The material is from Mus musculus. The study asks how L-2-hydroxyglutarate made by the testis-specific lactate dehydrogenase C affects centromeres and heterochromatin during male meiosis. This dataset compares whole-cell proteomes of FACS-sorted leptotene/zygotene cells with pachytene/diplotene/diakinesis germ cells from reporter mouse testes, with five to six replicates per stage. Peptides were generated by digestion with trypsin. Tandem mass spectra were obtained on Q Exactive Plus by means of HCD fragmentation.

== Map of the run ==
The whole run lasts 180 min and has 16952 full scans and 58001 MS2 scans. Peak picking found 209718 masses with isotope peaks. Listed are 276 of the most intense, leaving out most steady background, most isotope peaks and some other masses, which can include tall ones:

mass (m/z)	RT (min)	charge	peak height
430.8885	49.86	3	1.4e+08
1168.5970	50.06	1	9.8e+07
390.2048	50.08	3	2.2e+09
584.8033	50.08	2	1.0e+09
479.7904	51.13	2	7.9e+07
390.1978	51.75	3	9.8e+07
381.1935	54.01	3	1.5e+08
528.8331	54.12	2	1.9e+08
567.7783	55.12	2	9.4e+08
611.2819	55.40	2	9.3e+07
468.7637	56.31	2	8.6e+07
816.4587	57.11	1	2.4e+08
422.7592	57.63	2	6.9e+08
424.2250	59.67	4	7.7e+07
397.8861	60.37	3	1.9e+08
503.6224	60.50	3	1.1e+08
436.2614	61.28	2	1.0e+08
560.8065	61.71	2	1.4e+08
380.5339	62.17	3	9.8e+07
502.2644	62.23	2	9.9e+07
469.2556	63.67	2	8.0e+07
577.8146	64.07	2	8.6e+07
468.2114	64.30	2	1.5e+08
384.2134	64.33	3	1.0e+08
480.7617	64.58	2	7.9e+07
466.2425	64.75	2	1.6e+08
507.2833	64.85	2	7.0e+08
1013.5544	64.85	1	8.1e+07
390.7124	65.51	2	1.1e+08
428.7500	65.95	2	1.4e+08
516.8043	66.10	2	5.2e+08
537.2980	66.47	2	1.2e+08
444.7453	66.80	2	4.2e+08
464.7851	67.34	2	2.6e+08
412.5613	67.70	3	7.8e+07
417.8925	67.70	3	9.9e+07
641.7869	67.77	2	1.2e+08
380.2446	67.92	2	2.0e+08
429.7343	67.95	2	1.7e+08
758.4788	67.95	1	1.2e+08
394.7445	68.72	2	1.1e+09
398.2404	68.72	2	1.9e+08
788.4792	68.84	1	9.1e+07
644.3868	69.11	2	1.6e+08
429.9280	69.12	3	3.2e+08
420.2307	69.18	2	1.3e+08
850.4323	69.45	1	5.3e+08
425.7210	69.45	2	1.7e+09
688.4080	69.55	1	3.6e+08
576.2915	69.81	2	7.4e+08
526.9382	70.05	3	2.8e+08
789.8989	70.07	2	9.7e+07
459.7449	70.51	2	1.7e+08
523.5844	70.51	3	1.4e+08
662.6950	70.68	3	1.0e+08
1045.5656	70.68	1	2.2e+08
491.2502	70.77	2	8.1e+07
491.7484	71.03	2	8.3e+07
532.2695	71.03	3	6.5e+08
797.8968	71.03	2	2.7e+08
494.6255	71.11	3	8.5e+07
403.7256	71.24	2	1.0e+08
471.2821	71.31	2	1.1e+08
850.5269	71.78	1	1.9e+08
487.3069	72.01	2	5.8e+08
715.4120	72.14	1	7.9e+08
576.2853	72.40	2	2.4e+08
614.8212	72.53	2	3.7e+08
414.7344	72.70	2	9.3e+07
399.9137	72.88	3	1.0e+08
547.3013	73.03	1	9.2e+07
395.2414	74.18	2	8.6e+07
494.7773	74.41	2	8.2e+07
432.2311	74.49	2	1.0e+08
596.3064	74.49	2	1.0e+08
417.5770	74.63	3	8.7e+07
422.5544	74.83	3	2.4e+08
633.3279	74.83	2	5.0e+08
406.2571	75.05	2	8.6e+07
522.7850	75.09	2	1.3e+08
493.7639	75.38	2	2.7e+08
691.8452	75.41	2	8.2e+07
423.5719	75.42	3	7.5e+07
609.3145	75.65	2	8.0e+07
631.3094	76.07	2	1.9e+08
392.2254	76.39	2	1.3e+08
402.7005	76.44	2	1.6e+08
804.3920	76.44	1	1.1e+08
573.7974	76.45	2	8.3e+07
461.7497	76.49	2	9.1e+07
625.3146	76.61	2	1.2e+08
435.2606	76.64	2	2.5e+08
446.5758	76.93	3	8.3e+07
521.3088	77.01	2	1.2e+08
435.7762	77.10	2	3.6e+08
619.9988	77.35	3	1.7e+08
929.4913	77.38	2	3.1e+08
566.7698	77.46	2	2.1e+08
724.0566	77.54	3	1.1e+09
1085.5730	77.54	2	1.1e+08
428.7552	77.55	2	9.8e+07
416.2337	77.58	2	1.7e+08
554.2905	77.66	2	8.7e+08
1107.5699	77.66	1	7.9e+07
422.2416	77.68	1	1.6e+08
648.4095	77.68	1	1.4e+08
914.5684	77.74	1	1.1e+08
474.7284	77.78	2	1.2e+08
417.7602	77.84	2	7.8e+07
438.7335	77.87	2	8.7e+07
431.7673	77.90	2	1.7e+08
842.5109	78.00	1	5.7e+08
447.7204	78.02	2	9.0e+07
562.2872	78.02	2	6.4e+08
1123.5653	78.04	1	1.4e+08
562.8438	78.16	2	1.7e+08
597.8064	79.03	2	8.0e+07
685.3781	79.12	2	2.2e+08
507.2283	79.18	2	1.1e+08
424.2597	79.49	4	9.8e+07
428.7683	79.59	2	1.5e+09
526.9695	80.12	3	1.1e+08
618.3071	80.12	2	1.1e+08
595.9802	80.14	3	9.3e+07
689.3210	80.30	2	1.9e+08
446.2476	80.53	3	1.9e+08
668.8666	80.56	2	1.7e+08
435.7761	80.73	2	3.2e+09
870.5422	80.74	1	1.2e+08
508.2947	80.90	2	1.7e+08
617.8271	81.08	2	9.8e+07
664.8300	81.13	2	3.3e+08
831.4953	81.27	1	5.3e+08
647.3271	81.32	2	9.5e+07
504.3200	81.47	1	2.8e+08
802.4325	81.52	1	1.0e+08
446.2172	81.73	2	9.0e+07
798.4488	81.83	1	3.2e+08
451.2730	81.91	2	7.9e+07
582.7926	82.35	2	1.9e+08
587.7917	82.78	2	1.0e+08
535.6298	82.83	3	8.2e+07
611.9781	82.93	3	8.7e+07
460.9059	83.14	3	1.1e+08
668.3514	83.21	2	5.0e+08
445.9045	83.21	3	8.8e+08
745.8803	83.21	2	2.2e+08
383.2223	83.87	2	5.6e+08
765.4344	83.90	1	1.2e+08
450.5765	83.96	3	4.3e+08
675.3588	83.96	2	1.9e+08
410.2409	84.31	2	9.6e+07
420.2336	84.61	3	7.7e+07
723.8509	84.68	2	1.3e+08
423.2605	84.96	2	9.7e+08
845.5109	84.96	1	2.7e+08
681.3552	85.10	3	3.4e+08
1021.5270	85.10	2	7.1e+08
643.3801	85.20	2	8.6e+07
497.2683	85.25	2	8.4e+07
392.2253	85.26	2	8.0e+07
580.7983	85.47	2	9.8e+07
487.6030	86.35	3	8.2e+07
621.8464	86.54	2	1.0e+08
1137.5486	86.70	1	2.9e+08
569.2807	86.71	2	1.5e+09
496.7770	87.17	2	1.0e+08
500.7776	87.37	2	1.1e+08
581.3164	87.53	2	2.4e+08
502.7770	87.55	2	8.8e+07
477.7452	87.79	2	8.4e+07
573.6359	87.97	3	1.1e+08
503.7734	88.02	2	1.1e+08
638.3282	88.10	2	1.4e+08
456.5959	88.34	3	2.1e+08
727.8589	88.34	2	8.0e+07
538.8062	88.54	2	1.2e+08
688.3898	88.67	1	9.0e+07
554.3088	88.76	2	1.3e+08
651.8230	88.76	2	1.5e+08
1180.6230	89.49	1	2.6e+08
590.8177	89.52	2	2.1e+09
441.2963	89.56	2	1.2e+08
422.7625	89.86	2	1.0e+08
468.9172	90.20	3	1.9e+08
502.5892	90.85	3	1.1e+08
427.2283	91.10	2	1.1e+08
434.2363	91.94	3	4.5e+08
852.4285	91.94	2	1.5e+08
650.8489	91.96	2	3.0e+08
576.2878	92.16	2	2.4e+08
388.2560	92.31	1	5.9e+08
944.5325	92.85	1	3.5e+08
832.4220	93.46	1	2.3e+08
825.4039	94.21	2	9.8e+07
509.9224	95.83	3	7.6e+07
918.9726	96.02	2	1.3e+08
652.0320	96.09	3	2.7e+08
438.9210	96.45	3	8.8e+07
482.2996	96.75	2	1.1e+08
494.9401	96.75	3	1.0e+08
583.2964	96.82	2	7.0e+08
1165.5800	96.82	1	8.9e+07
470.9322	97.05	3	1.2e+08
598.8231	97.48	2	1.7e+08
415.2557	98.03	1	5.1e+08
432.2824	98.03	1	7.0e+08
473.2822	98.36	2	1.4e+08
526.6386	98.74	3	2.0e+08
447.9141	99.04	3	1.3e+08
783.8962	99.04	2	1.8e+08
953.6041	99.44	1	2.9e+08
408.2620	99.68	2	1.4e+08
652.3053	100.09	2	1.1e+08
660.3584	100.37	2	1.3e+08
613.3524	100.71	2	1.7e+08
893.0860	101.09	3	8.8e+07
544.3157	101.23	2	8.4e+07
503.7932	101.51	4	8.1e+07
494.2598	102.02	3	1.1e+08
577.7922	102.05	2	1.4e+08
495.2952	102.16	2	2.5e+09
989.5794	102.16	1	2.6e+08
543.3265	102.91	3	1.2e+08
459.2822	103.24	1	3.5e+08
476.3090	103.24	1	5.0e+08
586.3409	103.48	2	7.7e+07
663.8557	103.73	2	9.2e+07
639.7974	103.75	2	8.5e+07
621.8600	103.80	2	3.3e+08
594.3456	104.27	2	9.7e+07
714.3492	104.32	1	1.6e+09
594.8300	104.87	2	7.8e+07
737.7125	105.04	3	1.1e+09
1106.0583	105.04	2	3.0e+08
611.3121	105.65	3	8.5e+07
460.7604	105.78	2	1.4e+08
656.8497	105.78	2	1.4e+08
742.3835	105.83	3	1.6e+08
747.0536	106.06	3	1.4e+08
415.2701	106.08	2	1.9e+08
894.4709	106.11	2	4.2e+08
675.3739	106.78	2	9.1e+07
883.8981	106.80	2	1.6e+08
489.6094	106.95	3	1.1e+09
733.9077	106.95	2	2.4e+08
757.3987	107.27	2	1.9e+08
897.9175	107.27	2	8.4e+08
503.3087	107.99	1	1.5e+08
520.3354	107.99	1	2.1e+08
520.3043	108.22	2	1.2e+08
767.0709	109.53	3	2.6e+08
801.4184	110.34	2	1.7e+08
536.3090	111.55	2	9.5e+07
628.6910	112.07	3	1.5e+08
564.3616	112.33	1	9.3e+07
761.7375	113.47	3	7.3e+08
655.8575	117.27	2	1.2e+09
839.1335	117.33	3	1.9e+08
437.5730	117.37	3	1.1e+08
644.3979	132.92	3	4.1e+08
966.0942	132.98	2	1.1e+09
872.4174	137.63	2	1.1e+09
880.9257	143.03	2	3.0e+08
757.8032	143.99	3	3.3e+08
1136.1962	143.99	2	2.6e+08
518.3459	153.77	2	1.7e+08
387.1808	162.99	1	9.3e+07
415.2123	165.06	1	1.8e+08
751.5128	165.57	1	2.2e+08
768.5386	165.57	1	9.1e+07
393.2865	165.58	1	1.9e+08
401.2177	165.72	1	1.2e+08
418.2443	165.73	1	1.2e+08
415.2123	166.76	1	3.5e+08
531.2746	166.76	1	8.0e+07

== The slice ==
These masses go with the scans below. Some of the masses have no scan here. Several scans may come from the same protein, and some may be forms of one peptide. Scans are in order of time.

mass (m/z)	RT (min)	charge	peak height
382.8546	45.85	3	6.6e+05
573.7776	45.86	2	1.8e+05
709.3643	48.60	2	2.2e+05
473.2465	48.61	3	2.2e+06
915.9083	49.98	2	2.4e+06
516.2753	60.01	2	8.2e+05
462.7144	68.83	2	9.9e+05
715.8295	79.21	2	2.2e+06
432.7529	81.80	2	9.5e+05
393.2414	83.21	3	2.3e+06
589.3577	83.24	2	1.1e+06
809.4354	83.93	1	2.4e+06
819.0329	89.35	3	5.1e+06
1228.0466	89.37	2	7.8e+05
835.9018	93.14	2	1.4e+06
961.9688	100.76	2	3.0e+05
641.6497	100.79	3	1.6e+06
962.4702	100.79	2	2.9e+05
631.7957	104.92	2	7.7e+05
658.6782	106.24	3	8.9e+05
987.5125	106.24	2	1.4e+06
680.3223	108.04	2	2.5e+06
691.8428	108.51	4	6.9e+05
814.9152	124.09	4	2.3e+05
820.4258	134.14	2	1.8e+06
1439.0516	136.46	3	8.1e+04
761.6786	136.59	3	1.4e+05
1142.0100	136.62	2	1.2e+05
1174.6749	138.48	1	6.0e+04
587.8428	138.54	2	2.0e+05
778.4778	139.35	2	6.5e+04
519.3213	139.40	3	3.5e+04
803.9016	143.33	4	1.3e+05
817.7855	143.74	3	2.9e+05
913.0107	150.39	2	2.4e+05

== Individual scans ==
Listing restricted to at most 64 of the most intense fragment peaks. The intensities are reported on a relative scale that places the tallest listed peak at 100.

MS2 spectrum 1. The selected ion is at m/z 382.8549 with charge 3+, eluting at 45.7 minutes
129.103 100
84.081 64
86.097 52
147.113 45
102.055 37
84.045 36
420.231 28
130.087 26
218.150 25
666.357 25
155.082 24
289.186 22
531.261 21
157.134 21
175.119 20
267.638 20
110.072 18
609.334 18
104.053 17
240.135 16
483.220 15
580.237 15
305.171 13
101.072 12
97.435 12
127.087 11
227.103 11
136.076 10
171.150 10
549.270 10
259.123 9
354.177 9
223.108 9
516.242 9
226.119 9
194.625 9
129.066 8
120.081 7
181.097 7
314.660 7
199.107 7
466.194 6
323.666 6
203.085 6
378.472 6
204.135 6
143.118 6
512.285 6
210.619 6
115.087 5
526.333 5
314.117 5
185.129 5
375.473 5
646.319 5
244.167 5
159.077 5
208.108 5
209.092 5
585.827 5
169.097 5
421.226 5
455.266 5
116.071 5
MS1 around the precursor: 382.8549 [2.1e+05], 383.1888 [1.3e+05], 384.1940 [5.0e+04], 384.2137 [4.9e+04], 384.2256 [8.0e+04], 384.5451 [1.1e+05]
Match: EKNEPEMAAK (99%)
Assignments:
  129.10 y(1)-H2O
  84.08 imm(K-NH3)
  147.11 y(1)
  102.06 a(1)
  84.05 imm(E-H2O)
  420.23 y(4)
  130.09 y(1)-NH3
  218.15 y(2)
  289.19 y(3)
  531.26 y(5)-H2O
  104.05 imm(M)
  240.14 b(2)-H2O
  483.22 b(4)-H2O
  549.27 y(5)
  354.18 b(3)-H2O
  314.66 y(6)-H2O++
  323.67 y(6)++
  210.62 y(4)++
  646.32 y(6)

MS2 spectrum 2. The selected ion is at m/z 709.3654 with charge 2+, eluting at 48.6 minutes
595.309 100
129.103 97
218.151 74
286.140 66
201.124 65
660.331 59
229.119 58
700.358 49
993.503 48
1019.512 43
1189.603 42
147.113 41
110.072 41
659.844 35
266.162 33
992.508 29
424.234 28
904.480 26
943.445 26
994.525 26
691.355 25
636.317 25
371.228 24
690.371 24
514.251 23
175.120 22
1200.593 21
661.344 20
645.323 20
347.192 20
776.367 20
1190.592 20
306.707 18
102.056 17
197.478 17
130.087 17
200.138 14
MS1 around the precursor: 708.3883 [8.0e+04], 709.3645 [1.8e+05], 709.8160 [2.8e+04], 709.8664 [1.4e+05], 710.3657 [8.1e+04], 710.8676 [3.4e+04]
Match: VEGLDKDGEKEAK (99%)
Assignments:
  595.31 y(11)++
  129.10 y(1)-H2O
  218.15 y(2)
  286.14 b(3)
  201.12 a(2)
  229.12 b(2)
  700.36 p-H2O++
  1019.51 y(9)
  1189.60 y(11)
  147.11 y(1)
  904.48 y(8)
  943.45 b(9)
  636.32 b(12)++
  514.25 b(5)
  1200.59 b(11)
  661.34 y(6)
  347.19 y(3)
  776.37 y(7)
  102.06 imm(E)
  130.09 y(1)-NH3
  200.14 y(2)-H2O

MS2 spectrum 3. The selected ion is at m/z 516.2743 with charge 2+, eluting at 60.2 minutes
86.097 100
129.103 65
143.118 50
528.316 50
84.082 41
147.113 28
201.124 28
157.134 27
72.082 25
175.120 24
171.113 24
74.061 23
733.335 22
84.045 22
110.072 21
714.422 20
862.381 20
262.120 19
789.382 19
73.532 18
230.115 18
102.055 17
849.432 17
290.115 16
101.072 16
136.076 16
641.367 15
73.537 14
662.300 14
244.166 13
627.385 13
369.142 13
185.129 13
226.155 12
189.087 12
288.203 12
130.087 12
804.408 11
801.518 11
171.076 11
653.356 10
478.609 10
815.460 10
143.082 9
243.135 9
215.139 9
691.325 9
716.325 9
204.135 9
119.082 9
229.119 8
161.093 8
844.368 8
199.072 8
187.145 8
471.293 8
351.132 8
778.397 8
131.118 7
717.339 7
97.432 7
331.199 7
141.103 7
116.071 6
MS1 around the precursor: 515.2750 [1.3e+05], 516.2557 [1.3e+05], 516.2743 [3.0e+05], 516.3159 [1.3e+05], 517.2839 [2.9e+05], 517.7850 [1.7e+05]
Match: ESTSVGPQVK (99%)
Assignments:
  129.10 y(1)-H2O
  528.32 y(5)
  84.08 imm(K-NH3)
  147.11 y(1)
  72.08 imm(V)
  74.06 imm(T)
  84.05 imm(E-H2O)
  714.42 y(7)
  102.06 a(1)
  101.07 imm(Q)
  627.39 y(6)
  189.09 a(2)
  130.09 y(1)-NH3
  815.46 y(8)
  199.07 b(2)-H2O
  471.29 y(4)

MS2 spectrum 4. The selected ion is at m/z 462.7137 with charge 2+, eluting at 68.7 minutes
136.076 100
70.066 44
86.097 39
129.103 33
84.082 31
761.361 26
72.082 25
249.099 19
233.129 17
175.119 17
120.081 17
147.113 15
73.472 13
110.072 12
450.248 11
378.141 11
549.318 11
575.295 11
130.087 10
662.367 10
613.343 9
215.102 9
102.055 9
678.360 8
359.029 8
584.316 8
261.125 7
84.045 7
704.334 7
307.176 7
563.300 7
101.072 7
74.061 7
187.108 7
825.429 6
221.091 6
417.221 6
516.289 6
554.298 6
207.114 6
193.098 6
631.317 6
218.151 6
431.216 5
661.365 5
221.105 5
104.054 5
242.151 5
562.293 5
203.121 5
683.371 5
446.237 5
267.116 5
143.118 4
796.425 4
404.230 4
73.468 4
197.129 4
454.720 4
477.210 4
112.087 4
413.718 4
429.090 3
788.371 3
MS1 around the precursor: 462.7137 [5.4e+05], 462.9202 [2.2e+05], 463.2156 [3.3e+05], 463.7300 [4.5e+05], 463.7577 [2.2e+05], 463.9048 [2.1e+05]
Match: YGEGNWAK (90%)
Assignments:
  136.08 imm(Y)
  129.10 y(1)-H2O
  84.08 imm(K-NH3)
  761.36 y(7)
  147.11 y(1)
  575.30 y(5)
  130.09 y(1)-NH3
  102.06 imm(E)
  84.05 imm(E-H2O)
  704.33 y(6)
  221.09 b(2)
  193.10 a(2)
  218.15 y(2)
  404.23 y(3)

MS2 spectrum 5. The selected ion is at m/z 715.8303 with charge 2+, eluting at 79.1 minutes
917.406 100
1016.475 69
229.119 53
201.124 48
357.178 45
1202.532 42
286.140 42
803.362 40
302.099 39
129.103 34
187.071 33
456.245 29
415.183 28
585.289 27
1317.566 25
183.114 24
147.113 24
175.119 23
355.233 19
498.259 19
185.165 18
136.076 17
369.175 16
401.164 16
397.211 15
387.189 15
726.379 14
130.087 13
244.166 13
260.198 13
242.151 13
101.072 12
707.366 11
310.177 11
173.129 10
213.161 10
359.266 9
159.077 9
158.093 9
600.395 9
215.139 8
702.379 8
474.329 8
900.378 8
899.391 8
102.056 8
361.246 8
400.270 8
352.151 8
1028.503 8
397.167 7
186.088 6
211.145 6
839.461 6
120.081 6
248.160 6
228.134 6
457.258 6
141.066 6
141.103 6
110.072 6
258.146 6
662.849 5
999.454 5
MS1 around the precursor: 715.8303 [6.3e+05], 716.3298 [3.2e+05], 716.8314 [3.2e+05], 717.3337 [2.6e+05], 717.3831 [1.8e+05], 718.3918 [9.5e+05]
Match: LDGEVNSMSTSYK (99%)
Assignments:
  917.41 y(8)
  1016.48 y(9)
  229.12 b(2)
  201.12 a(2)
  1202.53 y(11)
  286.14 b(3)
  803.36 y(7)
  302.10 int. DGE
  129.10 y(1)-H2O
  187.07 int. GE
  415.18 b(4)
  585.29 y(5)
  1317.57 y(12)
  147.11 y(1)
  498.26 y(4)
  136.08 imm(Y)
  397.21 y(3)
  387.19 a(4)
  130.09 y(1)-NH3
  310.18 y(2)
  159.08 int. GE-CO
  900.38 y(8)-NH3
  899.39 y(8)-H2O
  102.06 imm(E)
  352.15 int. TSY
  258.15 a(3)
  999.45 y(9)-NH3

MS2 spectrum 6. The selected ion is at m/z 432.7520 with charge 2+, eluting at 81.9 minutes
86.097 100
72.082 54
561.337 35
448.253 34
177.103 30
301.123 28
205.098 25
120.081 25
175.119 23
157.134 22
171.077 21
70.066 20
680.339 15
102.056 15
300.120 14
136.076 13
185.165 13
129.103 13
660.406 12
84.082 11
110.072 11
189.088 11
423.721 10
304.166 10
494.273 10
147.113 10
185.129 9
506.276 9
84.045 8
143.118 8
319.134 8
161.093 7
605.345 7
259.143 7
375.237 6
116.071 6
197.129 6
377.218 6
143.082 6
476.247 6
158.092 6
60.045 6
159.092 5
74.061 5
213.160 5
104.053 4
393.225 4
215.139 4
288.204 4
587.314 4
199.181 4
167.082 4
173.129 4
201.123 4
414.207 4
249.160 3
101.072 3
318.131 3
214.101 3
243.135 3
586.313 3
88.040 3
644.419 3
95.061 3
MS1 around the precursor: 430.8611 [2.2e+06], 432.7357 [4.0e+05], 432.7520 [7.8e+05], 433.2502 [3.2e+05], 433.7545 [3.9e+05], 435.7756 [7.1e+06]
Match: GFVIATTR (99%)
Assignments:
  86.10 imm(L/I)
  72.08 imm(V)
  561.34 y(5)
  448.25 y(4)
  177.10 a(2)
  205.10 b(2)
  120.08 imm(F)
  175.12 y(1)
  157.13 int. IA-CO
  185.17 int. VI-CO
  660.41 y(6)
  304.17 b(3)
  185.13 int. IA
  259.14 y(2)-NH3
  377.22 y(3)
  158.09 y(1)-NH3
  74.06 imm(T)
  213.16 int. VI

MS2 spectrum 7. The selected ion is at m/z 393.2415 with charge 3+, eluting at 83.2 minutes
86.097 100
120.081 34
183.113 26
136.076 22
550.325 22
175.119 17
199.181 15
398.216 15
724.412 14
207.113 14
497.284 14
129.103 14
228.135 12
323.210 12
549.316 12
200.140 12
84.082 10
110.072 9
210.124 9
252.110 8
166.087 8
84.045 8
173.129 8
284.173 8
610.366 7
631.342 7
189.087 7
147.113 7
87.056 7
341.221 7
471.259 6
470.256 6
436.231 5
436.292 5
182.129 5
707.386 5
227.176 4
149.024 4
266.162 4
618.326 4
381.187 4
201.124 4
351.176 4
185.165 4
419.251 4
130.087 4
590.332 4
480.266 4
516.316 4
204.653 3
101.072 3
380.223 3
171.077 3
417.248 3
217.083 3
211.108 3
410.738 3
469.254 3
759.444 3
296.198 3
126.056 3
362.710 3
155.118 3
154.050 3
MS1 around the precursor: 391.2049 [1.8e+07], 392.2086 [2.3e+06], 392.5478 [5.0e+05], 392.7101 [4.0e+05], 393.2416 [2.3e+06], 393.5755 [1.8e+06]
Match: QVIINLVNHK (99%)
Assignments:
  86.10 imm(L/I)
  199.18 int. II-CO
  398.22 y(3)
  724.41 y(6)
  497.28 y(4)
  129.10 y(1)-H2O
  228.14 b(2)
  323.21 b(3)-H2O
  200.14 a(2)
  84.08 imm(K-NH3)
  110.07 imm(H)
  210.12 b(2)-H2O
  252.11 int. NH
  84.05 imm(Q-NH3)
  284.17 y(2)
  610.37 y(5)
  147.11 y(1)
  87.06 imm(N)
  341.22 b(3)
  436.29 b(4)-H2O
  707.39 y(6)-NH3
  227.18 int. II
  266.16 y(2)-H2O
  381.19 y(3)-NH3
  351.18 int. VNH
  419.25 y(7)++
  130.09 y(1)-NH3
  101.07 a(1)
  211.11 b(2)-NH3
  410.74 y(7)-NH3++
  362.71 y(6)++

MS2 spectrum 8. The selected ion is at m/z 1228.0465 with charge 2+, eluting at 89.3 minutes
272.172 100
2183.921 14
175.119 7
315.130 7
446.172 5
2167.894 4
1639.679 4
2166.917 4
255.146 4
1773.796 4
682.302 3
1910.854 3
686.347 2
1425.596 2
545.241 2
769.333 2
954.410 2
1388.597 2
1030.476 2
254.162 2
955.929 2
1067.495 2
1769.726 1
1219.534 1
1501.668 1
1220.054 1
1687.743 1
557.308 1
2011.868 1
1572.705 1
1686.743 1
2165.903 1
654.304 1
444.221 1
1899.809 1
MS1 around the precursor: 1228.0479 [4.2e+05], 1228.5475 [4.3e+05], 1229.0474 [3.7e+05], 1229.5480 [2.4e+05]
Match: DAQMVHSNALNEDTQDELGDPR (99%)
Assignments:
  272.17 y(2)
  2183.92 b(20)
  175.12 y(1)
  315.13 b(3)
  446.17 b(4)
  255.15 y(2)-NH3
  1773.80 y(16)
  682.30 b(6)
  1910.85 y(17)
  686.35 y(6)
  1425.60 b(13)
  545.24 b(5)
  769.33 b(7)
  954.41 b(9)
  1388.60 y(12)
  1030.48 y(9)
  254.16 y(2)-H2O
  955.93 y(17)++
  1067.50 b(10)
  1769.73 b(16)
  1219.53 p-NH3++
  1501.67 y(13)
  1687.74 y(15) 13C
  557.31 y(5)
  2011.87 b(18)
  1572.71 y(14)
  1686.74 y(15)
  2165.90 b(20)-H2O
  654.30 a(6)
  444.22 y(4)

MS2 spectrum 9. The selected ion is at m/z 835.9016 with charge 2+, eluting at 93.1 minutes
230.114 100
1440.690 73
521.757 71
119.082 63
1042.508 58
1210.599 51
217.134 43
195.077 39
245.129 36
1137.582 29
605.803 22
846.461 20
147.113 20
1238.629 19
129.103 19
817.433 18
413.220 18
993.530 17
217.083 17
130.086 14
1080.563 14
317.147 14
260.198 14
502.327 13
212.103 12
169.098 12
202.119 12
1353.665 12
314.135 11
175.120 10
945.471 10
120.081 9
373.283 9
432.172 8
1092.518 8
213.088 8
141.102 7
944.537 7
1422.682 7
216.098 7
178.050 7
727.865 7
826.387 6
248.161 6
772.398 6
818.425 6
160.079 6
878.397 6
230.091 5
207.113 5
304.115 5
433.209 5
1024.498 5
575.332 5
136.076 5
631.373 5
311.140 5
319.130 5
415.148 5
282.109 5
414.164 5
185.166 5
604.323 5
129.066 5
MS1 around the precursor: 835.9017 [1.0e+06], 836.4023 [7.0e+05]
Match: SEPFPAPPEDDAATVK (90%)
Assignments:
  521.76 y(10)++
  1042.51 y(10)
  1210.60 y(12)
  605.80 y(12)++
  147.11 y(1)
  129.10 y(1)-H2O
  413.22 int. PFPA
  217.08 b(2)
  130.09 y(1)-NH3
  314.14 b(3)
  120.08 imm(F)
  727.87 y(14)++
  1024.50 y(10)-H2O
Further peaks fit a co-eluting peptide: TQSDTGSFSQEELLK (2+, m/z 835.40): b(2) 230.11, y(2) 260.20, b(3) 317.15, y(3) 373.28, b(4) 432.17, y(4) 502.33, y(7) 846.46, y(8) 993.53, y(9) 1080.56, y(10) 1137.58, y(11) 1238.63, y(12) 1353.67, y(13) 1440.69

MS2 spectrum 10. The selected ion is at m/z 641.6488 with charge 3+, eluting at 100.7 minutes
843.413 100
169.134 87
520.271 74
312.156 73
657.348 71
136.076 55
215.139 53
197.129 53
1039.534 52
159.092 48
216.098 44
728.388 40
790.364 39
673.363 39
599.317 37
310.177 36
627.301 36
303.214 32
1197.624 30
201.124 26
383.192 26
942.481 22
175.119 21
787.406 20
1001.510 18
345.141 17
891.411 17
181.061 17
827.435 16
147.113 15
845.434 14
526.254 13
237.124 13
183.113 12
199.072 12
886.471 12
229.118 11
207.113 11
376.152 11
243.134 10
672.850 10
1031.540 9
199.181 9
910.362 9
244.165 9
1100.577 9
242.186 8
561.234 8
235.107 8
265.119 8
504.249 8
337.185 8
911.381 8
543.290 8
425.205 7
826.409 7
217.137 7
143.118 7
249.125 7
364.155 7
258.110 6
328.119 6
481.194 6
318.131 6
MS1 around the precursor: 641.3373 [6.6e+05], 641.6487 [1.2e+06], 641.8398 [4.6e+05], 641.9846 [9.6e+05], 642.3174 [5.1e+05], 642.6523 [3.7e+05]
Match: SQEFSFPVDVNPASDKR (99%)
Assignments:
  312.16 int. PVD
  216.10 b(2)
  673.36 y(6)
  599.32 y(11)++
  303.21 y(2)
  1197.62 y(11)
  175.12 y(1)
  787.41 y(7)
  1001.51 y(9)
  345.14 b(3)
  199.07 b(2)-NH3
  886.47 y(8)
  672.85 y(12)++
  1100.58 y(10)
  561.23 b(5)-H2O
  337.19 y(6)++
Further peaks fit a co-eluting peptide: EIPVDAPWQAR (2+, m/z 641.34): b(2) 243.13, y(5) 657.35, y(6) 728.39, y(7) 843.41, y(8) 942.48, y(9) 1039.53

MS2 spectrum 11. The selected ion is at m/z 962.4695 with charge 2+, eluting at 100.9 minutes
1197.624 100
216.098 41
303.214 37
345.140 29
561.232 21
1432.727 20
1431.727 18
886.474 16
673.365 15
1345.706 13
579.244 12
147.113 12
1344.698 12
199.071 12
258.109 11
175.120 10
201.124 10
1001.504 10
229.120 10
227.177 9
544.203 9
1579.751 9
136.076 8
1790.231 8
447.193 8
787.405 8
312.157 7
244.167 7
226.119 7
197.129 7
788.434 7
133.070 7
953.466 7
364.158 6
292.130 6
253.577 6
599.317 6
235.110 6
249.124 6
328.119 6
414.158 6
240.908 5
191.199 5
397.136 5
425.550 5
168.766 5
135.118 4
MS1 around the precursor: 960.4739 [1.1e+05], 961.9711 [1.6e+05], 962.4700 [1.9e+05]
Match: SQEFSFPVDVNPASDKR as its M+1 isotope (99%)
Assignments:
  1197.62 y(11)
  216.10 b(2)
  303.21 y(2)
  345.14 b(3)
  561.23 b(5)-H2O
  1432.73 y(13) 13C
  1431.73 y(13)
  886.47 y(8)
  673.37 y(6)
  1345.71 y(12) 13C
  579.24 b(5)
  1344.70 y(12)
  199.07 b(2)-NH3
  258.11 int. QE
  175.12 y(1)
  1001.50 y(9)
  787.41 y(7)
  312.16 int. PVD
  197.13 int. PV
  953.47 p-NH3++
  599.32 y(11)++
  235.11 int. FS
  328.12 b(3)-NH3

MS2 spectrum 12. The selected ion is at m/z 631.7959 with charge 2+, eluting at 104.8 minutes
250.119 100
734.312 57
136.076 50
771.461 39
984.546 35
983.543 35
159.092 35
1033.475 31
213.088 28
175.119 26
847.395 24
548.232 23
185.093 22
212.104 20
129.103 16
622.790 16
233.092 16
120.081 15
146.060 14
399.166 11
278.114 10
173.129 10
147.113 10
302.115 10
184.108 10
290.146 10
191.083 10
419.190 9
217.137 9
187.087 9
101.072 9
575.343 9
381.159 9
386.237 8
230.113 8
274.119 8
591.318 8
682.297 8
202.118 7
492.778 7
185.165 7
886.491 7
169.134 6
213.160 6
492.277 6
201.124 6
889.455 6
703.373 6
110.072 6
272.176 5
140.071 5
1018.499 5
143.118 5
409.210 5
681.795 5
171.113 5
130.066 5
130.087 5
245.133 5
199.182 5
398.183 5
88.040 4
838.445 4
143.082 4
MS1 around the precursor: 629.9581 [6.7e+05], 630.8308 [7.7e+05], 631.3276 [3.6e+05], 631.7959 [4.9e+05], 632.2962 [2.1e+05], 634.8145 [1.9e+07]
Match: QTWLWEEDR (99%)
Assignments:
  734.31 y(5)
  159.09 imm(W)
  1033.48 y(7)
  213.09 b(2)-NH3
  175.12 y(1)
  847.40 y(6)
  548.23 y(4)
  212.10 b(2)-H2O
  622.79 p-H2O++
  399.17 b(3)-NH3
  290.15 y(2)
  419.19 y(3)
  101.07 a(1)
  230.11 b(2)
  202.12 a(2)
  398.18 b(3)-H2O
  88.04 imm(D)

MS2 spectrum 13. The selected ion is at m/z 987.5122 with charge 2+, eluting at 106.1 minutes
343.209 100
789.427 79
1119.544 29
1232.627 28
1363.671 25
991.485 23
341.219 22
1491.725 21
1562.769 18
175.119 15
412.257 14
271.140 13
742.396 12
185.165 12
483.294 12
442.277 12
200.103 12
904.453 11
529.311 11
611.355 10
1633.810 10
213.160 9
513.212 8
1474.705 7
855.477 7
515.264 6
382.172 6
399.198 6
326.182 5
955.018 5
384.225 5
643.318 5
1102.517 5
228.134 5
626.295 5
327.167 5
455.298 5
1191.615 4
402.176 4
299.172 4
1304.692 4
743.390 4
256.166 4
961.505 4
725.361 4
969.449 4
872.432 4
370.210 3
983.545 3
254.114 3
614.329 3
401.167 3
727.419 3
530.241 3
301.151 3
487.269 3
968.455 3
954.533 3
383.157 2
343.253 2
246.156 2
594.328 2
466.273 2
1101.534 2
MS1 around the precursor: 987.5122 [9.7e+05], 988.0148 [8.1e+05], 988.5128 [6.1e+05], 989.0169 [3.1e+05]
Match: LVQAAQMLQSDPYSVPAR (99%)
Assignments:
  343.21 y(3)
  789.43 y(7)
  1119.54 y(10)
  1232.63 y(11)
  1363.67 y(12)
  991.49 y(9)
  341.22 b(3)
  1491.73 y(13)
  1562.77 y(14)
  175.12 y(1)
  412.26 b(4)
  271.14 int. QAA
  742.40 b(7)
  185.17 a(2)
  483.29 b(5)
  442.28 y(4)
  200.10 int. QA
  904.45 y(8)
  529.31 y(5)
  611.36 b(6)
  1633.81 y(15)
  213.16 b(2)
  1474.71 y(13)-NH3
  855.48 b(8)
  399.20 int. QAAQ
  326.18 y(3)-NH3
  1102.52 y(10)-NH3
  228.13 int. VQ
  455.30 a(5)
  299.17 int. VQA
  725.36 b(7)-NH3
  872.43 y(16)-H2O++
  370.21 int. VQAA
  983.55 b(9)
  246.16 y(2)
  594.33 b(6)-NH3
  466.27 b(5)-NH3
  1101.53 y(10)-H2O

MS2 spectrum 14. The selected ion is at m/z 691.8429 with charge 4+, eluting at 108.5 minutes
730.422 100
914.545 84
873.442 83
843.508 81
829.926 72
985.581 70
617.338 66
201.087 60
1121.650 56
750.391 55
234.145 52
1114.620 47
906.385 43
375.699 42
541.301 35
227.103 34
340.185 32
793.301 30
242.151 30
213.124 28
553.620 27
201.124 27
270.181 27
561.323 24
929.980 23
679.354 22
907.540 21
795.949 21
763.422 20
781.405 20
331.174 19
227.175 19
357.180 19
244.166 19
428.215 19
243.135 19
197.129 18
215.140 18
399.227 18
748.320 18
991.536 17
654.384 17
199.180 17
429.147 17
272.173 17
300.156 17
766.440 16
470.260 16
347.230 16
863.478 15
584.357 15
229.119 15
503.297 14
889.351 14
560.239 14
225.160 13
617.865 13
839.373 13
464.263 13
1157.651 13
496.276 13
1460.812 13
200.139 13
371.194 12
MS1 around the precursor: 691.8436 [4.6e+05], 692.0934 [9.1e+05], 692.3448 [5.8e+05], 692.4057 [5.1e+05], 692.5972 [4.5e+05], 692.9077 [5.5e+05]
Match: AEEGYENLLSPSDM[+15.9949]AHIKSDTLISK (90%)
Assignments:
  873.44 y(16)++
  829.93 y(15)++
  201.09 b(2)
  234.15 y(2)
  906.39 b(8)
  793.30 b(7)
  553.62 y(15)+++
  929.98 y(17)++
  763.42 y(7)
  781.41 y(14)++
  357.18 int. ENL
  470.26 int. ENLL
  347.23 y(3)
  889.35 b(8)-NH3
Further peaks fit a co-eluting peptide: HAAALSQALQLEAPELPVQVNPSKPR (4+, m/z 691.89): y(2) 272.17, b(5) 464.26, y(5) 584.36, b(7) 679.35, b(8) 750.39, b(9) 863.48, b(10) 991.54, y(10) 1121.65

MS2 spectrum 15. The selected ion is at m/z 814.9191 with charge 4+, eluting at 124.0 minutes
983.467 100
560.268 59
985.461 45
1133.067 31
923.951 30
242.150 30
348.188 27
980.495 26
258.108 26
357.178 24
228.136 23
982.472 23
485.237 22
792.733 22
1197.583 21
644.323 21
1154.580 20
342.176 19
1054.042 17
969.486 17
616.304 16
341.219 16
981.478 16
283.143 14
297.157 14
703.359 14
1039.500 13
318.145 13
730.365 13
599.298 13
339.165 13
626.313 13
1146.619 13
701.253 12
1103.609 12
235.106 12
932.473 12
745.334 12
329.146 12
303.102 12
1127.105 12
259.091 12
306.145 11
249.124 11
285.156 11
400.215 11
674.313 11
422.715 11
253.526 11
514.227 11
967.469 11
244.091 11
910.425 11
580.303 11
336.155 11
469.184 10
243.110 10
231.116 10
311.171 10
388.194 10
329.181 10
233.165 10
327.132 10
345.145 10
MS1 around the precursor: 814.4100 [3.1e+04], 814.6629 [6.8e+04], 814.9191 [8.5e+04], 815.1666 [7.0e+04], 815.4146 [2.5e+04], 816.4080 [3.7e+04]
Match: VAADASFTVQSAFLSNSVLGHLENVHPDNSK as its M+2 isotope (85%); else VAADASFTVQ[+0.9840]SAFLSNSVLGHLENVHPDNSK as its M+1 isotope (5%)
A deamidated peptide is hard to tell from a heavier isotope of the unmodified one.
Assignments, assuming the first:
  560.27 y(5)
  1133.07 y(21)++
  923.95 y(17)++
  242.15 b(3)
  348.19 y(3)
  980.50 y(18)++
  258.11 int. AAD
  357.18 b(4)
  1054.04 y(19)++
  616.30 y(17)+++
  1039.50 y(9)
  318.15 int. SFT-H2O
  730.37 y(13)++
  339.17 b(4)-H2O
  329.15 int. AADA
  306.15 int. ASF
  910.43 y(8)
  336.16 int. SFT
  329.18 a(4)
  327.13 int. PDN

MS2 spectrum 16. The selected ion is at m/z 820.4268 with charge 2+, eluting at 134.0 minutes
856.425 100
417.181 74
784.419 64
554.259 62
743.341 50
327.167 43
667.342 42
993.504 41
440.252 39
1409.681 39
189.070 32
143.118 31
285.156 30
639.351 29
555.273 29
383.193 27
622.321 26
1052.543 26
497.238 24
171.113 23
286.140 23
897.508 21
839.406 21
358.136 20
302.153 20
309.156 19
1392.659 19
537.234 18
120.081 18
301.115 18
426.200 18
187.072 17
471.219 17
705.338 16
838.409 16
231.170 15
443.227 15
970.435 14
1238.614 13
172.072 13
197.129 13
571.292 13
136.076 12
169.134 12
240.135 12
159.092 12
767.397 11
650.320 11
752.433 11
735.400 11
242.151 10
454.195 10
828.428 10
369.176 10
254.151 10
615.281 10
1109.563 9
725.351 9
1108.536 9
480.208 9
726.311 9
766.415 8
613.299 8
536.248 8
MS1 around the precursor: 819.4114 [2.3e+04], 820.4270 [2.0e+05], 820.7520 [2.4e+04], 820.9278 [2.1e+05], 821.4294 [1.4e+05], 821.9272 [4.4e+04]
Match: MGLDPTQLPVGENGIV (99%)
Assignments:
  856.43 b(8)
  417.18 b(4)
  784.42 y(8)
  554.26 int. PVGENG
  743.34 b(7)
  327.17 int. PTQ
  440.25 int. PTQL
  1409.68 b(14)
  189.07 b(2)
  285.16 int. NGI
  383.19 int. GLDP
  1052.54 b(10)
  497.24 int. PVGEN
  286.14 int. GLD
  897.51 y(9)
  839.41 b(8)-NH3
  358.14 int. GENG
  302.15 b(3)
  309.16 int. PTQ-H2O
  1392.66 b(14)-NH3
  301.12 int. GEN
  838.41 b(8)-H2O
  231.17 y(2)
  1238.61 b(12)
  767.40 y(8)-NH3
  828.43 a(8)
  254.15 int. PVG
  615.28 b(6)
  1109.56 b(11)
  726.31 b(7)-NH3
  766.42 y(8)-H2O

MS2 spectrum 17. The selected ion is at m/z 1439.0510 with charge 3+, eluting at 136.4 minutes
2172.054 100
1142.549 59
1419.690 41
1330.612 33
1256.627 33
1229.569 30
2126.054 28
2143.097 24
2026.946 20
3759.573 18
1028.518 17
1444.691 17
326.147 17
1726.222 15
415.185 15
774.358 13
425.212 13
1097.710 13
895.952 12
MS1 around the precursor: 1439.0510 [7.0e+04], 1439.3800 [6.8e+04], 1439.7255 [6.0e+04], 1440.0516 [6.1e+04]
Match: GGHTNVVSYLLDYPNNVLSVPTTDVSQLTSPSQDESQVPR as its M+1 isotope (55%)
Assignments:
  2172.05 y(20)
  1142.55 y(10)
  1419.69 b(13)
  1330.61 y(12)
  1256.63 b(12)
  1229.57 y(11)
  2126.05 b(20)-NH3
  2143.10 b(20)
  1028.52 b(10)
  326.15 int. PNN
  415.19 int. PTTD
  425.21 int. PNNV

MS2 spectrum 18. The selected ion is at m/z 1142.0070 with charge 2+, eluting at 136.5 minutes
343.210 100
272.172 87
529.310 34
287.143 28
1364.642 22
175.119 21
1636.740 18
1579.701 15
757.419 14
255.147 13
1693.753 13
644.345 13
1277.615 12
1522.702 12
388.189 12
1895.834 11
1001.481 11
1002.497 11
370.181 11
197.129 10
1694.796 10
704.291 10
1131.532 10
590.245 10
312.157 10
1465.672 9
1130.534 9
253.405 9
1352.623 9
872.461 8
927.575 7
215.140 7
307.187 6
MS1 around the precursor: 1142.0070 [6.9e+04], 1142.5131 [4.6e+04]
Match: [+42.0106]-MLTDSGGGGTSFEEDLDSVAPR (90%)
Assignments:
  343.21 y(3)
  272.17 y(2)
  529.31 y(5)
  287.14 b(2)
  1364.64 y(12)
  175.12 y(1)
  1636.74 y(16)
  1579.70 y(15)
  757.42 y(7)
  255.15 y(2)-NH3
  1693.75 y(17)
  644.35 y(6)
  1277.62 y(11)
  1522.70 y(14)
  388.19 b(3)
  1895.83 y(19)
  1001.48 y(9)
  370.18 b(3)-H2O
  197.13 int. LT-H2O
  704.29 b(7)
  1131.53 y(10) 13C
  590.25 b(5)
  1465.67 y(13)
  1130.53 y(10)
  872.46 y(8)
  215.14 int. LT

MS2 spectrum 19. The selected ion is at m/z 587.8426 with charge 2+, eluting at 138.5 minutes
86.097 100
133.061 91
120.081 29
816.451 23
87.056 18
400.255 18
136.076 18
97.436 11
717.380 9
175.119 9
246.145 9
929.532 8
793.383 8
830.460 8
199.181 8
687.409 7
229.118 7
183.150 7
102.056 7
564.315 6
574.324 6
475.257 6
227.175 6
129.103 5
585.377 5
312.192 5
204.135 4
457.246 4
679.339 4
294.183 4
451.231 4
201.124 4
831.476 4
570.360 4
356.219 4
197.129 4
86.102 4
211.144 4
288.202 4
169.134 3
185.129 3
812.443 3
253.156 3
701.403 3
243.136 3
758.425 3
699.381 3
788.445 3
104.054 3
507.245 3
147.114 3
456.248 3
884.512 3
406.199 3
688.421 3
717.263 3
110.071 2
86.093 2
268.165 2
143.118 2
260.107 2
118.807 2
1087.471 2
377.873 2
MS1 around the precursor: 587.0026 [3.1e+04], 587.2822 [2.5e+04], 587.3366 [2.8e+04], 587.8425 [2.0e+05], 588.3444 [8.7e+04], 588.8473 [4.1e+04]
Match: VPITYLELLN (99%)
Assignments:
  86.10 imm(L/I)
  133.06 y(1)
  816.45 b(7)
  87.06 imm(N)
  136.08 imm(Y)
  717.38 int. PITYLE
  246.15 y(2)
  929.53 b(8)
  199.18 int. LL-CO
  687.41 b(6)
  229.12 y(2)-NH3
  183.15 int. PI-CO
  102.06 imm(E)
  574.32 b(5)
  475.26 int. PITY
  227.18 int. LL
  312.19 int. PIT
  294.18 int. PIT-H2O
  356.22 int. LEL
  197.13 b(2)
  211.14 int. PI
  169.13 a(2)
  243.14 int. LE
  507.25 int. TYLE
  406.20 int. YLE

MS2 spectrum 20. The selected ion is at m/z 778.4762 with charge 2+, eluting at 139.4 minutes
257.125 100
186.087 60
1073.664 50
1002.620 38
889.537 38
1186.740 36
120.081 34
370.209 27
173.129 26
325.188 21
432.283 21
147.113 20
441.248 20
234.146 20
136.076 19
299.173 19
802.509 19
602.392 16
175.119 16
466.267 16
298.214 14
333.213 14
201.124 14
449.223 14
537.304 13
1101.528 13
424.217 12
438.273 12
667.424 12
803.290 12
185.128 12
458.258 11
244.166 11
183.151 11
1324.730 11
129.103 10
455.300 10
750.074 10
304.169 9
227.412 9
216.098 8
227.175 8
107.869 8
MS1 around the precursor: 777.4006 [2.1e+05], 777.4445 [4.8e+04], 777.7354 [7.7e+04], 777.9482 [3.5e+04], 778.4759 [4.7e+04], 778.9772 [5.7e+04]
Match: ANALLALSSLAVVVSK (99%)
Assignments:
  257.13 b(3)
  186.09 b(2)
  1073.66 y(11)
  1002.62 y(10)
  889.54 y(9)
  1186.74 y(12)
  370.21 b(4)
  173.13 int. LS-CO
  432.28 y(4)
  147.11 y(1)
  234.15 y(2)
  299.17 int. NAL
  802.51 y(8)
  602.39 y(6)
  466.27 b(5)-NH3
  298.21 int. ALL
  333.21 y(3)
  201.12 int. LS
  537.30 b(6)-NH3
  667.42 b(7)
  185.13 int. AL
  129.10 y(1)-H2O
  227.18 int. LL

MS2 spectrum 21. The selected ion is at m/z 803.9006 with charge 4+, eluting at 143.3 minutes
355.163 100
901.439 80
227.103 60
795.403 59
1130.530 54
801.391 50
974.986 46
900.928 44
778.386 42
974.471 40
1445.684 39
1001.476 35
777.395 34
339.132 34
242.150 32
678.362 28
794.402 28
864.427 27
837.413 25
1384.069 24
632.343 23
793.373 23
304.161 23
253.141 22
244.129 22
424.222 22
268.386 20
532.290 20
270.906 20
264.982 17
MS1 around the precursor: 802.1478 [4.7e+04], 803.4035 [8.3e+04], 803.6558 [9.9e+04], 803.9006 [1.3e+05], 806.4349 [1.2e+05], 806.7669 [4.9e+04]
Match: unassigned

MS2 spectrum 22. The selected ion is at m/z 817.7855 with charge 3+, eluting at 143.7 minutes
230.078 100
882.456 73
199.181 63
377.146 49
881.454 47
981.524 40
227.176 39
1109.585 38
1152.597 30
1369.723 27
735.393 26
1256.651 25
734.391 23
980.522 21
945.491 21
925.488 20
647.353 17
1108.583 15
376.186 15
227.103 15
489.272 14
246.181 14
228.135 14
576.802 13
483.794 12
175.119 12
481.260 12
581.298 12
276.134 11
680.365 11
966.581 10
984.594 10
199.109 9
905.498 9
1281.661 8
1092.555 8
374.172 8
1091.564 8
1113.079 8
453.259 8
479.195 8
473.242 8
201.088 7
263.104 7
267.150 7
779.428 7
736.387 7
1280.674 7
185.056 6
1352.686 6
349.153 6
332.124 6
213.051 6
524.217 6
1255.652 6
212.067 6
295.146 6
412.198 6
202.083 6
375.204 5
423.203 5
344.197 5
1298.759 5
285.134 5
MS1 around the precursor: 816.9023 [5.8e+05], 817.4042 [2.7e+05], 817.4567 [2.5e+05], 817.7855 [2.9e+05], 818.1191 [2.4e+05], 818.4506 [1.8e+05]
Match: LLFDIPVFHPLVDPTSGELDVK (90%)
Assignments:
  199.18 a(2)
  227.18 b(2)
  1369.72 y(13)
  980.52 b(18)-H2O++
  945.49 y(9)
  925.49 y(17)++
  376.19 int. LFD
  489.27 b(4)
  246.18 y(2)
  481.26 int. PVFH
  1113.08 y(20)++
  473.24 int. FDIP
  1352.69 y(13)-NH3
  1255.65 y(12)-NH3
  344.20 int. PVF
Further peaks fit a co-eluting peptide: DNFFQVFSPVFER (2+, m/z 816.40): y(1) 175.12, b(2) 230.08, b(3) 377.15, b(4) 524.22, y(5) 647.35, y(7) 881.45, y(9) 1108.58

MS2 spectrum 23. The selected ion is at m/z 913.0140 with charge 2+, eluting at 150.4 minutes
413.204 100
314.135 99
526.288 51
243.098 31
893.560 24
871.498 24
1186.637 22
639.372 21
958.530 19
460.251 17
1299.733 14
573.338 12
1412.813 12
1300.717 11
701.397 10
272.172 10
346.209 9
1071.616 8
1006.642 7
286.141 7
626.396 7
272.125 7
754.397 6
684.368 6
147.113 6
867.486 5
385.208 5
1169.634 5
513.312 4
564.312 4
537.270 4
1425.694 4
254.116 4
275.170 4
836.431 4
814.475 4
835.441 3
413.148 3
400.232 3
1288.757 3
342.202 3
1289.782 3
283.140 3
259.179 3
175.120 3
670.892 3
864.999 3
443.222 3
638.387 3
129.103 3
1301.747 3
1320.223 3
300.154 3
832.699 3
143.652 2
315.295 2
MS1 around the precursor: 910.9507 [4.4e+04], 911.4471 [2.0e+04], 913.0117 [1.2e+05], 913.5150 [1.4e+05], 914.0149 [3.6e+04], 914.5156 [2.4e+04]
Match: [+42.0106]-AEAVLIDLSGLQLNAQK (99%)
Assignments:
  413.20 b(4)
  314.14 b(3)
  526.29 b(5)
  243.10 b(2)
  871.50 y(8)
  1186.64 y(11)
  639.37 b(6)
  958.53 y(9)
  460.25 y(4)
  1299.73 y(12)
  573.34 y(5)
  1412.81 y(13)
  701.40 y(6)
  346.21 y(3)
  1071.62 y(10)
  286.14 a(3)
  754.40 b(7)
  684.37 y(6)-NH3
  147.11 y(1)
  867.49 b(8)
  385.21 a(4)
  1169.63 y(11)-NH3
  275.17 y(2)
  814.48 y(7)
  342.20 int. LID
  443.22 y(4)-NH3
  129.10 y(1)-H2O
  300.15 int. EAV

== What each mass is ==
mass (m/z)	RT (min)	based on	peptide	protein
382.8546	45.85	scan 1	EKNEPEMAAK	Lrpap1
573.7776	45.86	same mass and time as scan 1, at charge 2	EKNEPEMAAK	Lrpap1
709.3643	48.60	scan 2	VEGLDKDGEKEAK	Lrpap1
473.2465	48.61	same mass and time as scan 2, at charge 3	VEGLDKDGEKEAK	Lrpap1
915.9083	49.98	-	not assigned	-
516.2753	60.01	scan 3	ESTSVGPQVK	Zc3h18
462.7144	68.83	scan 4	YGEGNWAK	Terf1
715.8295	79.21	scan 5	LDGEVNSMSTSYK	Ankhd1
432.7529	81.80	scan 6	GFVIATTR	Vps18
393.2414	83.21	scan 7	QVIINLVNHK	Sacm1l
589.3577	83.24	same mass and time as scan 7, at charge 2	QVIINLVNHK	Sacm1l
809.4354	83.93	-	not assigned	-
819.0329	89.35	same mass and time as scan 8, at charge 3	DAQMVHSNALNEDTQDELGDPR	Lrpap1
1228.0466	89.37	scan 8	DAQMVHSNALNEDTQDELGDPR	Lrpap1
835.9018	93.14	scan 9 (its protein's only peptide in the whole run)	SEPFPAPPEDDAATVK	Katnb1 (rests on one peptide)
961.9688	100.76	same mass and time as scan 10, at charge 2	SQEFSFPVDVNPASDKR	Ankhd1
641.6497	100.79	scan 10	SQEFSFPVDVNPASDKR	Ankhd1
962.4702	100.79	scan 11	SQEFSFPVDVNPASDKR as its M+1 isotope	Ankhd1
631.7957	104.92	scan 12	QTWLWEEDR	Terf1
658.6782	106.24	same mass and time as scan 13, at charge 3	LVQAAQMLQSDPYSVPAR	Vcl
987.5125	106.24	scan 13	LVQAAQMLQSDPYSVPAR	Vcl
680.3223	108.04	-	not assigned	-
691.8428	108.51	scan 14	AEEGYENLLSPSDM[+15.9949]AHIKSDTLISK	Lrpap1
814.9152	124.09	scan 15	VAADASFTVQSAFLSNSVLGHLENVHPDNSK as its M+2 isotope	Ankhd1
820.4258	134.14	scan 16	MGLDPTQLPVGENGIV	Apip
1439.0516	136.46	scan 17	GGHTNVVSYLLDYPNNVLSVPTTDVSQLTSPSQDESQVPR as its M+1 isotope (uncertain)	Ankhd1, if the peptide is right
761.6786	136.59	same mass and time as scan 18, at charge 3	[+42.0106]-MLTDSGGGGTSFEEDLDSVAPR	Ankhd1
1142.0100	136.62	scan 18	[+42.0106]-MLTDSGGGGTSFEEDLDSVAPR	Ankhd1
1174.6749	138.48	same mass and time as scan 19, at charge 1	VPITYLELLN	Sh3glb1
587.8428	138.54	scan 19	VPITYLELLN	Sh3glb1
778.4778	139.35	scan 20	ANALLALSSLAVVVSK	Focad
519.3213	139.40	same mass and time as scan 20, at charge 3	ANALLALSSLAVVVSK	Focad
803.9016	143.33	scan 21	not assigned	-
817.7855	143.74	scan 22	LLFDIPVFHPLVDPTSGELDVK	Aktip
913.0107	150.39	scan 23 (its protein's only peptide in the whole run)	[+42.0106]-AEAVLIDLSGLQLNAQK	Lacc1 (rests on one peptide)

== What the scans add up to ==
- Scans 1, 2, 8 and 14: 4 peptides of Alpha-2-macroglobulin receptor-associated protein (Lrpap1, P55302). These scans cover residues 41-50, 101-113, 132-153 and 199-223 of its 360 residues.
- Scans 4 and 12: 2 peptides of Telomeric repeat-binding factor 1 (Terf1, P70371). These scans cover residues 368-376 and 385-392 of its 421 residues.
- Scans 5, 10, 11, 15 and 18: 4 peptides of Ankyrin repeat and KH domain containing 1 (Ankhd1, E9PUR0). These scans cover residues 1-22, 1612-1628, 1651-1663 and 2235-2265 of its 2548 residues. Scan 17 may belong here too.